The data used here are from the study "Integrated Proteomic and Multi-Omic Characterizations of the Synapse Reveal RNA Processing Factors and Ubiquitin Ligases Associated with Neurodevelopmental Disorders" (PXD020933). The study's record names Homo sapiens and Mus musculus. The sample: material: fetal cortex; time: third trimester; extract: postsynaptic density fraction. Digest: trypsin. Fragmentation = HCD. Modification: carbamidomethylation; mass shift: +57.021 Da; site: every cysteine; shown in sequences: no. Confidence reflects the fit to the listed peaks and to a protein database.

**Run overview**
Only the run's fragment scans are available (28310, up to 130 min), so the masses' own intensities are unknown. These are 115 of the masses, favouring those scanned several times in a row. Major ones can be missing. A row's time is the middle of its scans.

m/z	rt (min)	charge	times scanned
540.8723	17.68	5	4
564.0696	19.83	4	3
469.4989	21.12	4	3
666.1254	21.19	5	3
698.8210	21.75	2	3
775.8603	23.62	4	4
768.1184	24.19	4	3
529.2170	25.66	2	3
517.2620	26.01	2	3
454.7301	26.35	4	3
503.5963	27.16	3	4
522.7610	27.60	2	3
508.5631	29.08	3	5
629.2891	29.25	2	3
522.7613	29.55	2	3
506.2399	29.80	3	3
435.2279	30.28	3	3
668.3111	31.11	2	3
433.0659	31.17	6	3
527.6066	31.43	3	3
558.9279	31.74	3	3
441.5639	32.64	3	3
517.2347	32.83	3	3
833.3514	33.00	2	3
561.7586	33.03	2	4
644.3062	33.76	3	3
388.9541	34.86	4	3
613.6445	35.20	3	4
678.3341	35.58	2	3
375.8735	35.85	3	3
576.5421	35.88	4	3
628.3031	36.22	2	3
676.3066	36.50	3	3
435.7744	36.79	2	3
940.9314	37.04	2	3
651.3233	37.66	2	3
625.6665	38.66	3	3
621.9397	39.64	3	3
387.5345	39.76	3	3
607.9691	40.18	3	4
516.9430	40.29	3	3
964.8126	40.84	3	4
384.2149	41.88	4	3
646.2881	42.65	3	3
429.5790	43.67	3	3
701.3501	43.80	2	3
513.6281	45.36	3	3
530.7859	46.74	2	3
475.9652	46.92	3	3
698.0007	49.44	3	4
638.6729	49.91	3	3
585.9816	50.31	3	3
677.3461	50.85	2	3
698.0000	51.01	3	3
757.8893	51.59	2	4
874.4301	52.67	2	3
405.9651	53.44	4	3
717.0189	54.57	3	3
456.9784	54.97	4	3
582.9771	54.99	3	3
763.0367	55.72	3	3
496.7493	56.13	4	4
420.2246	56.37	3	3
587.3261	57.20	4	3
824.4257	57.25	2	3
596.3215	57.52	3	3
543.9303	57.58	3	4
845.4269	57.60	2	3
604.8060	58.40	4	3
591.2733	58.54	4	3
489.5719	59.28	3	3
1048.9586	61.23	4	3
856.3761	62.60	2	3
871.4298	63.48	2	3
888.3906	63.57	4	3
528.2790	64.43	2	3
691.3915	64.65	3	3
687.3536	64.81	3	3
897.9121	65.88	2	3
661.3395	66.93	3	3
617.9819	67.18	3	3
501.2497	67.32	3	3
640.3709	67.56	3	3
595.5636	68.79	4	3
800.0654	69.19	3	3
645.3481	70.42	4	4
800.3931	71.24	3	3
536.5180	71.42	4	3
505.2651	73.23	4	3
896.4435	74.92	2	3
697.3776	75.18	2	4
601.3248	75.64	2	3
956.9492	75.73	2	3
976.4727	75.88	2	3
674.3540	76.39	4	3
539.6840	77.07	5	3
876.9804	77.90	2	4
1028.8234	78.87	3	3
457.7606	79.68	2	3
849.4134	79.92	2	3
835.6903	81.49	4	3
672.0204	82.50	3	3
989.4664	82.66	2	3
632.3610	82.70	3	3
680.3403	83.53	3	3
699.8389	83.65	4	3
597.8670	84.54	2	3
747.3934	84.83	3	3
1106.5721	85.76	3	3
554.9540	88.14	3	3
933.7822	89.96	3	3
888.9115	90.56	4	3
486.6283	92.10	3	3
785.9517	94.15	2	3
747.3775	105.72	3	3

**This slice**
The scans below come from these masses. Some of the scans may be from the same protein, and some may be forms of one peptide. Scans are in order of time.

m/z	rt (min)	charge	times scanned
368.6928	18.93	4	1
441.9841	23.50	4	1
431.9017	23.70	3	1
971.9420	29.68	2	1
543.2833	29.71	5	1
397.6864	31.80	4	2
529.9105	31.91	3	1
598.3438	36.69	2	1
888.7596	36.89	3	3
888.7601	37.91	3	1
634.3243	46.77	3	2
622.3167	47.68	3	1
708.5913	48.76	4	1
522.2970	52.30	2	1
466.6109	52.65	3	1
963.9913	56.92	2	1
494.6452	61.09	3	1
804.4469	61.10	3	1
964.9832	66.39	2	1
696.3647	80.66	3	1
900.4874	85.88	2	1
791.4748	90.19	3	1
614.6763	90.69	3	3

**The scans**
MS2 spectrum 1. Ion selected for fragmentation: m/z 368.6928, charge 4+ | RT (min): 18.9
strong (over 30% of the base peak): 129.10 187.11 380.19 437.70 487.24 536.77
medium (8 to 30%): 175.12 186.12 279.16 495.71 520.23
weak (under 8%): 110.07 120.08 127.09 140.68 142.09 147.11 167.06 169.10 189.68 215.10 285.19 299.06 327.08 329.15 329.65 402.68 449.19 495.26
Rank 1: DVGKVVDSDRPER
Confidence: very high
Source protein: Cadherin-13 (CDH13, P55290)
Peaks accounted for: 536.77 (y9++), 187.11 (a2), 487.24 (y8++), 380.19 (y6++), 437.70 (y7++), 186.12 (GK internal), 175.12 (y1), 279.16 (y4++), 285.19 (VGK internal), 215.10 (b2)

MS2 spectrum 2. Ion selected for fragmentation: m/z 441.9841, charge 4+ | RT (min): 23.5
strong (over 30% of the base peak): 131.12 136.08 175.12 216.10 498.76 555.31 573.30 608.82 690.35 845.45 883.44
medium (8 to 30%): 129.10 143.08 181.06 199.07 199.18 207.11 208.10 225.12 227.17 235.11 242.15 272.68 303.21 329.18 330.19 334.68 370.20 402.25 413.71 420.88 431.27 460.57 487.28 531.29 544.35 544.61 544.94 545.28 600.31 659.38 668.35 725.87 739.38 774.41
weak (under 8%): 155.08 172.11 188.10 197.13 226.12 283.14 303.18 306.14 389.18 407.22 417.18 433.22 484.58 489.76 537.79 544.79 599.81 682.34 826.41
Rank 1: AATGAGGPVSLTYRCKR
Confidence: moderate
Source protein: SKI/DACH domain containing 1 (Skida1, G3X9M2, Mus musculus), if the peptide is right
Peaks accounted for: 136.08 (imm(Y)), 175.12 (y1), 143.08 (b2), 303.21 (y2), 226.12 (b3-H2O), 283.14 (b4-H2O)
Likely also present: LQAAYAGDKADDIQKR/4 at m/z 441.48, with 242.15 (b2), 431.27 (y3), 544.35 (y4), 659.38 (y5), 774.41 (y6), 845.45 (y7)

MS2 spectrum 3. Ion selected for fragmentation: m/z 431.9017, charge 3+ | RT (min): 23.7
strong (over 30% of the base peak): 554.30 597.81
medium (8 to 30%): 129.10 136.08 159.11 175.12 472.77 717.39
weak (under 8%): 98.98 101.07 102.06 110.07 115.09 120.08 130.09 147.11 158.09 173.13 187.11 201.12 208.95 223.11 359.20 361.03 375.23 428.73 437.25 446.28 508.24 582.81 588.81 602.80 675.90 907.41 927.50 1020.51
Rank 1: VSYARPSSASIR
Confidence: very high
Source protein: ELAV-like protein 2 (ELAVL2, Q12926) (or a close relative)
Peaks accounted for: 597.81 (y11++), 554.30 (y10++), 159.11 (a2), 472.77 (y9++), 136.08 (imm(Y)), 717.39 (y7), 175.12 (y1), 187.11 (b2), 588.81 (y11-H2O++), 437.25 (y8++), 359.20 (y7++), 201.12 (SI internal), 158.09 (y1-NH3), 446.28 (y4), 428.73 (y8-NH3++), 927.50 (y9-NH3), 375.23 (y3), 173.13 (SI-CO internal)

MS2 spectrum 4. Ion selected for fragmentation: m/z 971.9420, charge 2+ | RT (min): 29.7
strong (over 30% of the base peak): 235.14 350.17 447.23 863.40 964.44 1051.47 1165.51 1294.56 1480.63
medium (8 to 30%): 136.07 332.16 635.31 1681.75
Rank 1: VYSLGEENSTNNSTGQSR
Confidence: very high
Source protein: Vang-like protein 2 (VANGL2, Q9ULK5)
Peaks accounted for: 1480.63 (y14), 1051.47 (y10), 1294.56 (y12), 1165.51 (y11), 447.23 (y4), 235.14 (a2), 863.40 (y8), 964.44 (y9), 350.17 (b3), 1681.75 (b16), 136.07 (imm(Y)), 332.16 (b3-H2O), 635.31 (y6)

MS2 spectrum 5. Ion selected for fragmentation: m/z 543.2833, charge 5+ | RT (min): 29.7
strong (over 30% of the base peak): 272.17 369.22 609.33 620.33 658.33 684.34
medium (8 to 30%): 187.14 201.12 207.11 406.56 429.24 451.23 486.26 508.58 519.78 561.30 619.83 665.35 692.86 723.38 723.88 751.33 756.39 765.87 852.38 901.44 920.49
Rank 1: SSEKKPLPGNAEEQPSLYEKAPQGK
Confidence: high
Source protein: Novel acetylcholine receptor chaperone (TMEM35A, Q53FP2)
Peaks accounted for: 609.33 (y11++), 684.34 (b13++), 619.83 (b12++), 406.56 (y11+++), 920.49 (y8), 519.78 (b10++), 429.24 (y4)

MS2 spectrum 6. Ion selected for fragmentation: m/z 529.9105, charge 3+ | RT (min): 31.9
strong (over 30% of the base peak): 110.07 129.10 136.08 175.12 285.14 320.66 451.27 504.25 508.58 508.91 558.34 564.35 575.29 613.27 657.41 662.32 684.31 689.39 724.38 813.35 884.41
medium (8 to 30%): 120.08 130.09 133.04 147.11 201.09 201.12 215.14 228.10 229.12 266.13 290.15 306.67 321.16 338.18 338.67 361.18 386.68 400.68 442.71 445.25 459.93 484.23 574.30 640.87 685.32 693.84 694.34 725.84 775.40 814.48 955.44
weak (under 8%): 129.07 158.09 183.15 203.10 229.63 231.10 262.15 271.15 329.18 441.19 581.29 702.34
Rank 1: HGKYM(+15.99)ACCLLYR
Confidence: very high
Source protein: Tubulin alpha-1A chain (TUBA1A, Q71U36) (or a close relative)
Peaks accounted for: 110.07 (imm(H)), 724.38 (y5), 508.91 (parent-CH4SO+++ isotope), 175.12 (y1), 564.35 (y4), 451.27 (y3), 508.58 (parent-CH4SO+++), 884.41 (y6), 136.08 (imm(Y)), 133.04 (imm(C(cam))), 955.44 (y7), 338.18 (y2), 725.84 (y11++), 694.34 (y11-CH4SO++ isotope), 442.71 (y6++), 693.84 (y11-CH4SO++), 321.16 (y2-NH3), 158.09 (y1-NH3)
Likely also present: HQAFEAELSANQSR/3 at m/z 529.92, with 262.15 (y2), 266.13 (b2), 484.23 (b4), 504.25 (y4), 575.29 (y5), 613.27 (b5), 662.32 (y6), 684.31 (b6), 775.40 (y7), 813.35 (b7)

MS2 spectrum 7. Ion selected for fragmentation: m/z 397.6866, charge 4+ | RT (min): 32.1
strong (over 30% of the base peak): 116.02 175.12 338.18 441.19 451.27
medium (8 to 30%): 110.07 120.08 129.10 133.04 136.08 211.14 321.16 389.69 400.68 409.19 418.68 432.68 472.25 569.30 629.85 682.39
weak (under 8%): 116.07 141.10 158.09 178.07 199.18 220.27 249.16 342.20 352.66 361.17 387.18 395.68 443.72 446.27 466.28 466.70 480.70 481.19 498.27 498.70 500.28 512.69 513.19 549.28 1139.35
The same neutral mass as scan 6, in a different charge state and at about the same time. Recurring here: that scan's y1, y2 and y3.
Rank 1: HGKYM(+15.99)ACCLLYR
Confidence: very high
Source protein: Tubulin alpha-1A chain (TUBA1A, Q71U36) (or a close relative)
Peaks accounted for: 451.27 (y3), 338.18 (y2), 175.12 (y1), 136.08 (imm(Y)), 321.16 (y2-NH3), 432.68 (b7++), 110.07 (imm(H)), 133.04 (imm(C(cam))), 513.19 (b8++ isotope), 352.66 (b6++), 158.09 (y1-NH3), 512.69 (b8++)

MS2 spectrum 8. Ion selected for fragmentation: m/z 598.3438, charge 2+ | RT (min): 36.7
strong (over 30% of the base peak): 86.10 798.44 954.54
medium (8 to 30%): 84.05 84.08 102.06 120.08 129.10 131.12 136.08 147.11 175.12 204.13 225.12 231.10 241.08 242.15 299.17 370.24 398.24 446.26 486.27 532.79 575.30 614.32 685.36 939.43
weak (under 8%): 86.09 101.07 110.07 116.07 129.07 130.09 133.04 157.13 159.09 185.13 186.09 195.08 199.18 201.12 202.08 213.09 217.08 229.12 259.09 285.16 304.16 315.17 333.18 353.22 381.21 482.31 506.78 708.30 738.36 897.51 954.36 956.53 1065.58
Rank 1: IQGVIAQPVDR
Confidence: very high
Source protein: UPF0606 protein KIAA1549 (KIAA1549, Q9HCM3)
Peaks accounted for: 86.10 (imm(L/I)), 954.54 (y9), 798.44 (y7), 242.15 (b2), 685.36 (y6), 175.12 (y1), 299.17 (b3), 486.27 (y4), 84.05 (imm(Q-NH3)), 225.12 (b2-NH3), 532.79 (y10-H2O++), 370.24 (a4), 398.24 (b4), 614.32 (y5), 285.16 (QGV internal), 897.51 (y8), 381.21 (b4-NH3), 101.07 (imm(Q)), 157.13 (IA-CO internal), 186.09 (QG internal), 185.13 (IA internal)

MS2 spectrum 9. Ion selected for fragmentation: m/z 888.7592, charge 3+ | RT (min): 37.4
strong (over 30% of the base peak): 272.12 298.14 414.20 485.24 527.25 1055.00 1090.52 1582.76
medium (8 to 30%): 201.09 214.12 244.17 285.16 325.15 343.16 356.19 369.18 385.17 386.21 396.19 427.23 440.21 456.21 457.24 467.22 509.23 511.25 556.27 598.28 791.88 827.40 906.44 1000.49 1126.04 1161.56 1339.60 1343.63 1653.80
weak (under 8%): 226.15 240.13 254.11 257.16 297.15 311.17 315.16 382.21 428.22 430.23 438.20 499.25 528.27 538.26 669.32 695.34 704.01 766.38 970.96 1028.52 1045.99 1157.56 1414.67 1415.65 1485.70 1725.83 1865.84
Rank 1: TQNLPDGQLDGSINEEQPARDGGPR
Confidence: low
Source protein: Uncharacterized protein KIAA1614 (KIAA1614, Q5VZ46), if the peptide is right
Peaks accounted for: 1582.76 (b15), 440.21 (b4-NH3), 791.88 (y15++), 457.24 (b4), 669.32 (b6)

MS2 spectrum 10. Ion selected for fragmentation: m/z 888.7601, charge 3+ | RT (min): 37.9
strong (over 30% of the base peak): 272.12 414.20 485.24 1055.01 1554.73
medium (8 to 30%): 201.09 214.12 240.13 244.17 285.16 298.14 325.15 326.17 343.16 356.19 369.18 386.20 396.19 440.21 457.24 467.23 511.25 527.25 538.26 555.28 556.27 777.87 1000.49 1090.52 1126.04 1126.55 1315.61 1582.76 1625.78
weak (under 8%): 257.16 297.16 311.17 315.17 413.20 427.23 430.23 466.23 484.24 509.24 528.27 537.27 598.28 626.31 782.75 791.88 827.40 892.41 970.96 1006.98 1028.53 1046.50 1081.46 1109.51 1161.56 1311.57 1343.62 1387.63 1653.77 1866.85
Rank 1: TQNLPDGQLDGSINEEQPARDGGPR
Confidence: low
Source protein: Uncharacterized protein KIAA1614 (KIAA1614, Q5VZ46), if the peptide is right
Peaks accounted for: 1582.76 (b15), 440.21 (b4-NH3), 457.24 (b4), 537.27 (b5-NH3), 791.88 (y15++)

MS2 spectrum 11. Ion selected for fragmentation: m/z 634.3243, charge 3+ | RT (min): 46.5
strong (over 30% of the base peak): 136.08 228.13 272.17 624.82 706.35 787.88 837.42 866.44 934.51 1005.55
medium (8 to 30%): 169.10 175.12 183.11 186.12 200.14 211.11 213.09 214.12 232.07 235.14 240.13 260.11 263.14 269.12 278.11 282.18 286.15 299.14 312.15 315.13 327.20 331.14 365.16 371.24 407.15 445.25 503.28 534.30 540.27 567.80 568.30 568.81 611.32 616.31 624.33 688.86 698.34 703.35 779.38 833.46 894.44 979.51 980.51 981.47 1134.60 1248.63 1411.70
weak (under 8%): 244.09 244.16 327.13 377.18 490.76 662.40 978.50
Rank 1: INVYYNEATGNKYVPR
Confidence: very high
Source protein: Tubulin beta-2B chain (TUBB2B, Q9BVA1)
Peaks accounted for: 228.13 (b2), 706.35 (y12++), 787.88 (y13++), 136.08 (imm(Y)), 624.82 (y11++), 272.17 (y2), 1005.55 (y9), 934.51 (y8), 837.42 (y14++), 1248.63 (y11), 833.46 (y7), 327.20 (b3), 211.11 (b2-NH3), 186.12 (y3++), 175.12 (y1), 299.14 (YY-CO internal), 1134.60 (y10), 235.14 (VY-CO internal), 534.30 (y4), 200.14 (a2), 1411.70 (y12), 371.24 (y3), 894.44 (y15++), 568.30 (y10++ isotope), 567.80 (y10++), 214.12 (NV internal), 278.11 (YN internal), 616.31 (y11-NH3++), 779.38 (y13-NH3++), 263.14 (VY internal), 503.28 (y9++), 407.15 (YNE internal), 315.13 (NEA internal), 244.09 (NE internal), 662.40 (y5), 327.13 (YY internal), 377.18 (NVY internal)

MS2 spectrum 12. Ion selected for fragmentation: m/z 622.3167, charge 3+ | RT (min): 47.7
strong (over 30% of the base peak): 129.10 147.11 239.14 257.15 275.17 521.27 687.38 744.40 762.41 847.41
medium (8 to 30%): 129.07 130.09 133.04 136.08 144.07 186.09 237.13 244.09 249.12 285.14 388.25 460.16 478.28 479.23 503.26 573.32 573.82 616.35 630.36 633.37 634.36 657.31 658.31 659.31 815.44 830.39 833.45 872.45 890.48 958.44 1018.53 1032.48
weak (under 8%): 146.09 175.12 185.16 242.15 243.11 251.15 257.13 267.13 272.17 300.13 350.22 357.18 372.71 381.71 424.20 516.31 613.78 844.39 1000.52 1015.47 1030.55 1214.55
Rank 1: (+42.01)-EIVHIQAGQCGNQIGAK
Confidence: low
Alternative assignments: (+42.01)-EIVHLQAGQCGNQIGAK [low]
Source protein: Tubulin beta chain (TUBB, P07437) (or a close relative), if the peptide is right
Peaks accounted for (top candidate): 687.38 (y7), 847.41 (y8), 275.17 (y3), 521.27 (b4), 744.40 (b6-H2O), 147.11 (y1), 257.15 (a2), 762.41 (b6), 129.10 (y1-H2O), 388.25 (y4), 890.48 (b8), 634.36 (b5), 833.45 (b7), 815.44 (b7-H2O), 129.07 (AG internal), 1018.53 (b9), 186.09 (GQ internal), 503.26 (b4-H2O), 133.04 (imm(C(cam))), 872.45 (b8-H2O), 130.09 (y1-NH3), 478.28 (VHIQ internal), 285.14 (b2), 630.36 (y6), 616.35 (b5-H2O), 958.44 (y9-NH3), 830.39 (y8-NH3), 460.16 (QCGN internal), 144.07 (a1), 1032.48 (y10), 237.13 (VH internal), 516.31 (y5), 300.13 (GNQ internal), 257.13 (QAG internal), 251.15 (HI internal), 242.15 (IQ internal), 243.11 (NQ internal), 350.22 (IVH internal), 267.13 (b2-H2O), 381.71 (b6++), 1000.52 (b9-H2O), 1015.47 (y10-NH3), 424.20 (y8++), 372.71 (b6-H2O++), 1214.55 (y12-NH3)

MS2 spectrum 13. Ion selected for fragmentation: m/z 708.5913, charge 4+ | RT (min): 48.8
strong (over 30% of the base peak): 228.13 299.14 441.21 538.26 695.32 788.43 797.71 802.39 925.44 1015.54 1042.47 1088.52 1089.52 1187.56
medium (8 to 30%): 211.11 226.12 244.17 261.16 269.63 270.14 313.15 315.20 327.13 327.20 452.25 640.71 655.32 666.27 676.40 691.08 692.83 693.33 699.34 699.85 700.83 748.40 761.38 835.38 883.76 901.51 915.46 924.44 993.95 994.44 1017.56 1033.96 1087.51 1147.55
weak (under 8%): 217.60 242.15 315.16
Rank 1: APQSGPPLPSSGNEQHSSASIFEHVDR
Confidence: high
Source protein: UPF0606 protein KIAA1549 (KIAA1549, Q9HCM3)
Peaks accounted for: 1042.47 (y19++), 797.71 (y22+++), 1187.56 (y22-NH3++), 695.32 (y19+++), 538.26 (b6), 441.21 (b5), 802.39 (y6), 748.40 (b8), 1033.96 (y19-NH3++), 994.44 (y18++ isotope), 993.95 (y18++), 693.33 (y12++ isotope), 1147.55 (y21++), 915.46 (y7), 655.32 (y5), 692.83 (y12++), 313.15 (PQS internal)

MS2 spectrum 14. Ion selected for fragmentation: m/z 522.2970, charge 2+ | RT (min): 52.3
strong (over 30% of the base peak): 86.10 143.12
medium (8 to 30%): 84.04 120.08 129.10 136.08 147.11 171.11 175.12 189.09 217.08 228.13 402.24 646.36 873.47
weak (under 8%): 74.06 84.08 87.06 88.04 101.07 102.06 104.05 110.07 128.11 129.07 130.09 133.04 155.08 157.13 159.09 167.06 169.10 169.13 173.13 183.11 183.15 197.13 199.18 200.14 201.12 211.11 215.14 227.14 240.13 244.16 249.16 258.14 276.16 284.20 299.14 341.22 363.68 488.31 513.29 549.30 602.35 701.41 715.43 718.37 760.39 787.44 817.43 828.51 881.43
Rank 1: GIINPFPASK
Confidence: very high
Source protein: Kinesin-like protein KIF21A (KIF21A, Q7Z4S6)
Peaks accounted for: 86.10 (imm(L/I)), 143.12 (a2), 129.10 (y1-H2O), 646.36 (y6), 171.11 (b2), 120.08 (imm(F)), 402.24 (y4), 228.13 (IN internal), 147.11 (y1), 84.08 (imm(K-NH3)), 760.39 (y7), 130.09 (y1-NH3), 200.14 (IN-CO internal), 284.20 (b3), 549.30 (y5), 87.06 (imm(N)), 341.22 (IIN internal), 513.29 (parent-H2O++), 169.10 (PA internal)

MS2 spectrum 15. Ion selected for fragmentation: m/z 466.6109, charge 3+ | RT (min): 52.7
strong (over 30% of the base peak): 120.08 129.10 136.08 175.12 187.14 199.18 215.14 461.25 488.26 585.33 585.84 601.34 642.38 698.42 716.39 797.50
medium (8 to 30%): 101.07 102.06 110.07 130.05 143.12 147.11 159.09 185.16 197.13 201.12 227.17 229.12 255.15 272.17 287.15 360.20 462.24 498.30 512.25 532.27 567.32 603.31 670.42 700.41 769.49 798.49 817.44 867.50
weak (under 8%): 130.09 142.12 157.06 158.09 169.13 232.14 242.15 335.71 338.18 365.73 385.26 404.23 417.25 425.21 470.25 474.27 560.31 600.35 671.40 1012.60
Rank 1: LRLDSIVIQQGR
Confidence: very high
Source protein: SWI/SNF-related matrix-associated actin-dependent regulator of chromatin subfamily A member 5 (SMARCA5, O60264) (or a close relative)
Peaks accounted for: 601.34 (y5), 698.42 (b6), 488.26 (y4), 175.12 (y1), 585.33 (b5), 797.50 (b7), 700.41 (y6), 101.07 (imm(Q)), 360.20 (y3), 498.30 (b4), 158.09 (y1-NH3), 470.25 (y4-H2O), 232.14 (y2)
Likely also present: ILFRPVASQLPR/3 at m/z 466.29, with 227.17 (b2), 272.17 (y2), 385.26 (y3), 600.35 (y5), 867.50 (y8), 1012.60 (b9)

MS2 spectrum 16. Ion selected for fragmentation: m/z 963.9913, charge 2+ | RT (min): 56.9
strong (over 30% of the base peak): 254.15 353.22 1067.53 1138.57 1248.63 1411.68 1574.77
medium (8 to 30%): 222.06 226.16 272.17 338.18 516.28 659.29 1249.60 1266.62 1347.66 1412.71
Rank 1: (+26.02)-INVYYNEATGNKYVPR
Confidence: low
Source protein: Tubulin beta-2B chain (TUBB2B, Q9BVA1), if the peptide is right
Peaks accounted for: 254.15 (b2), 353.22 (b3), 1574.77 (y13), 1411.68 (y12), 1248.63 (y11), 272.17 (y2), 516.28 (b4), 226.16 (a2)

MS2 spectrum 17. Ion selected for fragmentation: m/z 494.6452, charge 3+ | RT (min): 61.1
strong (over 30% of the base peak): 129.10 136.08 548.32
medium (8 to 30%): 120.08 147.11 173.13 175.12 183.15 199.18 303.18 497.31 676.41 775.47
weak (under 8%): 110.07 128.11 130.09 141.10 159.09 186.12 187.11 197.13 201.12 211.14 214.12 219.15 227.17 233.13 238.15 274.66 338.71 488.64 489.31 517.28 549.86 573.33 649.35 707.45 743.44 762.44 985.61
Rank 1: KPLIVASPKM(+15.99)LLR
Confidence: high
Source protein: 2-oxoadipate dehydrogenase complex component E1 (DHTKD1, Q96HY7)
Peaks accounted for: 548.32 (y4), 175.12 (y1), 676.41 (y5), 274.66 (y4++), 488.64 (parent-H2O+++), 338.71 (y5++)

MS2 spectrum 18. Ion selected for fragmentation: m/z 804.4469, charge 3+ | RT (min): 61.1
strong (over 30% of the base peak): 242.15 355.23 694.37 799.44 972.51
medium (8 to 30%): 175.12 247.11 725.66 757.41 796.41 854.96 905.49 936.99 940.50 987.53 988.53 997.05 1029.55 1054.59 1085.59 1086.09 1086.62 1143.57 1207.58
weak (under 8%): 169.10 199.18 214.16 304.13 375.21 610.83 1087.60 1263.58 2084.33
Rank 1: IQLIAM(+15.99)QPIPAPPVQRPSPADR
Confidence: high
Source protein: UPF0606 protein KIAA1549 (KIAA1549, Q9HCM3)
Peaks accounted for: 799.44 (y15++), 242.15 (b2), 694.37 (y13++), 972.51 (y18++), 355.23 (b3), 1086.09 (y20++ isotope), 175.12 (y1), 854.96 (y16-NH3++), 936.99 (y17++), 940.50 (y18-CH4SO++), 1085.59 (y20++), 214.16 (a2), 169.10 (PA internal)

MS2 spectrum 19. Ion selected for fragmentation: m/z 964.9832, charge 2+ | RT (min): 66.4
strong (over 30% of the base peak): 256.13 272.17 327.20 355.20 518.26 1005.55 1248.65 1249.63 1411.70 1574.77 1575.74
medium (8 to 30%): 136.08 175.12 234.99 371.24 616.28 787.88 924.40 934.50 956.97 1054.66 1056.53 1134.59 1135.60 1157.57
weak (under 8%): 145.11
Against scan 11, the neutral mass is about 28.00 Da heavier. Shared peaks include scan 11's y2, y3, y8, y9, y10, y11, y12 and y13++. Moved by the same mass: scan 11's b2 to 256.13, b3 to 355.20.
Rank 1: (+27.99)-INVYYNEATGNKYVPR
Confidence: high
Source protein: Tubulin beta-2B chain (TUBB2B, Q9BVA1)
Peaks accounted for: 355.20 (b3), 256.13 (b2), 1248.65 (y11), 1411.70 (y12), 518.26 (b4), 1574.77 (y13), 272.17 (y2), 327.20 (a3), 1005.55 (y9), 924.40 (b7), 1135.60 (y10 isotope), 787.88 (y13++), 934.50 (y8), 1134.59 (y10), 136.08 (imm(Y)), 175.12 (y1), 371.24 (y3)

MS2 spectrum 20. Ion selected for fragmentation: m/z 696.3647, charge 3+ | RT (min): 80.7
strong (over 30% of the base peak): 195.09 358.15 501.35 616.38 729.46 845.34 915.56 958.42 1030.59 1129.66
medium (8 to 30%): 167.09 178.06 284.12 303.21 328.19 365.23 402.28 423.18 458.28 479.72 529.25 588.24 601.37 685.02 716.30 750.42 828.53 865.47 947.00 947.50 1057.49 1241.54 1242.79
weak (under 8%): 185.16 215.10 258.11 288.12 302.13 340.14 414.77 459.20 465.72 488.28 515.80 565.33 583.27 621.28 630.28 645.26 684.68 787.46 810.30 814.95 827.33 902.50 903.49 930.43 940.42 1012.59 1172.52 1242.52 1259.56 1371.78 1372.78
Rank 1: GHYTEGAELVDSVLDVVRK
Confidence: very high
Source protein: Tubulin beta chain (TUBB, P07437) (or a close relative)
Peaks accounted for: 729.46 (y6), 845.34 (b8), 1030.59 (y9), 195.09 (b2), 958.42 (b9), 616.38 (y5), 915.56 (y8), 501.35 (y4), 1129.66 (y10), 358.15 (b3), 947.50 (y17++ isotope), 716.30 (b7), 167.09 (a2), 828.53 (y7), 947.00 (y17++), 865.47 (y16++), 479.72 (b9++), 423.18 (b8++), 365.23 (y6++), 1057.49 (b10), 284.12 (VDS-H2O internal), 1241.54 (b12-H2O), 402.28 (y3), 750.42 (y14++), 458.28 (y8++), 328.19 (LVD internal), 303.21 (y2), 529.25 (b10++), 588.24 (b5), 515.80 (y9++), 940.42 (b9-H2O), 459.20 (b4), 1012.59 (y9-H2O), 565.33 (y10++), 814.95 (y15++), 930.43 (a9), 1259.56 (b12), 1172.52 (b11), 827.33 (b8-H2O), 645.26 (b6), 215.10 (VD internal), 340.14 (b3-H2O), 414.77 (y7++), 258.11 (EGA internal), 302.13 (VDS internal), 1372.78 (y12 isotope), 621.28 (b12-H2O++), 630.28 (b12++), 1371.78 (y12), 288.12 (TEG internal)

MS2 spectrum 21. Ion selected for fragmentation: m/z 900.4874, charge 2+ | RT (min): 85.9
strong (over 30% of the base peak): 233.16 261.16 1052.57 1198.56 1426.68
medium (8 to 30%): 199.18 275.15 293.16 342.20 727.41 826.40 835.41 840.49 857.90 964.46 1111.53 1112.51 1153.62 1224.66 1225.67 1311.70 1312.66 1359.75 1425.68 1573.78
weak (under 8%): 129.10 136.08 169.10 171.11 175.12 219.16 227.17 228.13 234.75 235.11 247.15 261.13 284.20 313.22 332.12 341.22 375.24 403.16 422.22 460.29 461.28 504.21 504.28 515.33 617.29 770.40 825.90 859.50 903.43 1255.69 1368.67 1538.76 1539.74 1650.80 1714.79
Rank 1: ILDFSATPDLPDQVLR
Confidence: high
Source protein: Rap guanine nucleotide exchange factor 2 (RAPGEF2, Q9Y4G8)
Peaks accounted for: 1052.57 (y9), 342.20 (b3), 840.49 (y7), 1311.70 (y12), 1153.62 (y10), 1225.67 (y11 isotope), 727.41 (y6), 1224.66 (y11), 199.18 (a2), 1573.78 (y14), 515.33 (y4), 227.17 (b2), 175.12 (y1), 341.22 (QVL internal)

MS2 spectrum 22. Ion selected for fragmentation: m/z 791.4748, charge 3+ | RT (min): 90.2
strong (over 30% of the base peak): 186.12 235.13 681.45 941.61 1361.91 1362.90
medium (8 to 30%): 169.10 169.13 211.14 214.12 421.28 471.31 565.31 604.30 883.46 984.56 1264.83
Rank 1: NVLNSQNLQPPIIPLFPVIKK
Confidence: high
Source protein: Rap guanine nucleotide exchange factor 2 (RAPGEF2, Q9Y4G8)
Peaks accounted for: 681.45 (y12++), 941.61 (y8), 1361.91 (y12), 186.12 (a2), 1264.83 (y11), 421.28 (PPII internal), 883.46 (b8), 471.31 (y8++), 211.14 (PI internal), 214.12 (b2)

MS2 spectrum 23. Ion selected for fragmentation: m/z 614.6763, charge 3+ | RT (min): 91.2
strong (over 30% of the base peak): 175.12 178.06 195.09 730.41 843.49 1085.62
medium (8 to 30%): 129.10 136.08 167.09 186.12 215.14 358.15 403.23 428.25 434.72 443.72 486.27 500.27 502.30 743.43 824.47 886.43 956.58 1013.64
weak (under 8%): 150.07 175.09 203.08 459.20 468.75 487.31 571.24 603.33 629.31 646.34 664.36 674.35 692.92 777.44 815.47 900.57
Rank 1: GHYTIGKEIIDLVLDR
Confidence: very high
Source protein: Tubulin alpha-1A chain (TUBA1A, Q71U36) (or a close relative)
Peaks accounted for: 730.41 (y6), 195.09 (b2), 843.49 (y7), 175.12 (y1), 1085.62 (y9), 186.12 (GK internal), 502.30 (y4), 403.23 (y3), 956.58 (y8), 443.72 (b8++), 167.09 (a2), 358.15 (b3), 500.27 (b9++), 824.47 (y14++), 136.08 (imm(Y)), 428.25 (IGKE internal), 215.14 (TI internal), 434.72 (b8-H2O++), 459.20 (b4), 629.31 (b6), 815.47 (y14-H2O++)

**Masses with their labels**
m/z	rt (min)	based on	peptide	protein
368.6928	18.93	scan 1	DVGKVVDSDRPER	CDH13
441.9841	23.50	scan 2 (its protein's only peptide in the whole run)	AATGAGGPVSLTYRCKR (uncertain)	Skida1, if the peptide is right (rests on one peptide)
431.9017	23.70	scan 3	VSYARPSSASIR	ELAVL2 (or a close relative)
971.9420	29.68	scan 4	VYSLGEENSTNNSTGQSR	VANGL2
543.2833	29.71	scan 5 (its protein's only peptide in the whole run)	SSEKKPLPGNAEEQPSLYEKAPQGK	TMEM35A (rests on one peptide)
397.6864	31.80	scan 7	HGKYM(+15.99)ACCLLYR	TUBA1A (or a close relative)
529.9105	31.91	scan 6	HGKYM(+15.99)ACCLLYR	TUBA1A (or a close relative)
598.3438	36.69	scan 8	IQGVIAQPVDR	KIAA1549
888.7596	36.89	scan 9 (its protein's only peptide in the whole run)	TQNLPDGQLDGSINEEQPARDGGPR (uncertain)	KIAA1614, if the peptide is right (rests on one peptide)
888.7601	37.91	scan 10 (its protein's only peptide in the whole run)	TQNLPDGQLDGSINEEQPARDGGPR (uncertain)	KIAA1614, if the peptide is right (rests on one peptide)
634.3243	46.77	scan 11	INVYYNEATGNKYVPR	TUBB2B
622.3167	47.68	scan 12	(+42.01)-EIVHIQAGQCGNQIGAK (only a guess)	TUBB (or a close relative), if the peptide is right
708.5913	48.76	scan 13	APQSGPPLPSSGNEQHSSASIFEHVDR	KIAA1549
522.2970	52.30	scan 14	GIINPFPASK	KIF21A
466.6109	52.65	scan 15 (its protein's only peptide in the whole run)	LRLDSIVIQQGR	SMARCA5 (or a close relative) (rests on one peptide)
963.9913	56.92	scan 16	(+26.02)-INVYYNEATGNKYVPR (only a guess)	TUBB2B, if the peptide is right
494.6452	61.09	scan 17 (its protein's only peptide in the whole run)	KPLIVASPKM(+15.99)LLR	DHTKD1 (rests on one peptide)
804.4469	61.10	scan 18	IQLIAM(+15.99)QPIPAPPVQRPSPADR	KIAA1549
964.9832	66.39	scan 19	(+27.99)-INVYYNEATGNKYVPR	TUBB2B
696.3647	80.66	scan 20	GHYTEGAELVDSVLDVVRK	TUBB (or a close relative)
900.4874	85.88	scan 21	ILDFSATPDLPDQVLR	RAPGEF2
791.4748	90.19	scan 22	NVLNSQNLQPPIIPLFPVIKK	RAPGEF2
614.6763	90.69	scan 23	GHYTIGKEIIDLVLDR	TUBA1A (or a close relative)

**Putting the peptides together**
- Scans 6, 7 and 23: 2 peptides of Tubulin alpha-1A chain (TUBA1A, Q71U36). These scans cover residues 106-121 and 309-320 of its 451 residues. Each could also come from a close relative.
- Scans 8, 13 and 18: 3 peptides of UPF0606 protein KIAA1549 (KIAA1549, Q9HCM3). These scans cover residues 1276-1286, 1445-1471 and 1486-1507 of its 1950 residues.
- Scans 21 and 22: 2 peptides of Rap guanine nucleotide exchange factor 2 (RAPGEF2, Q9Y4G8). These scans cover residues 596-611 and 855-875 of its 1499 residues.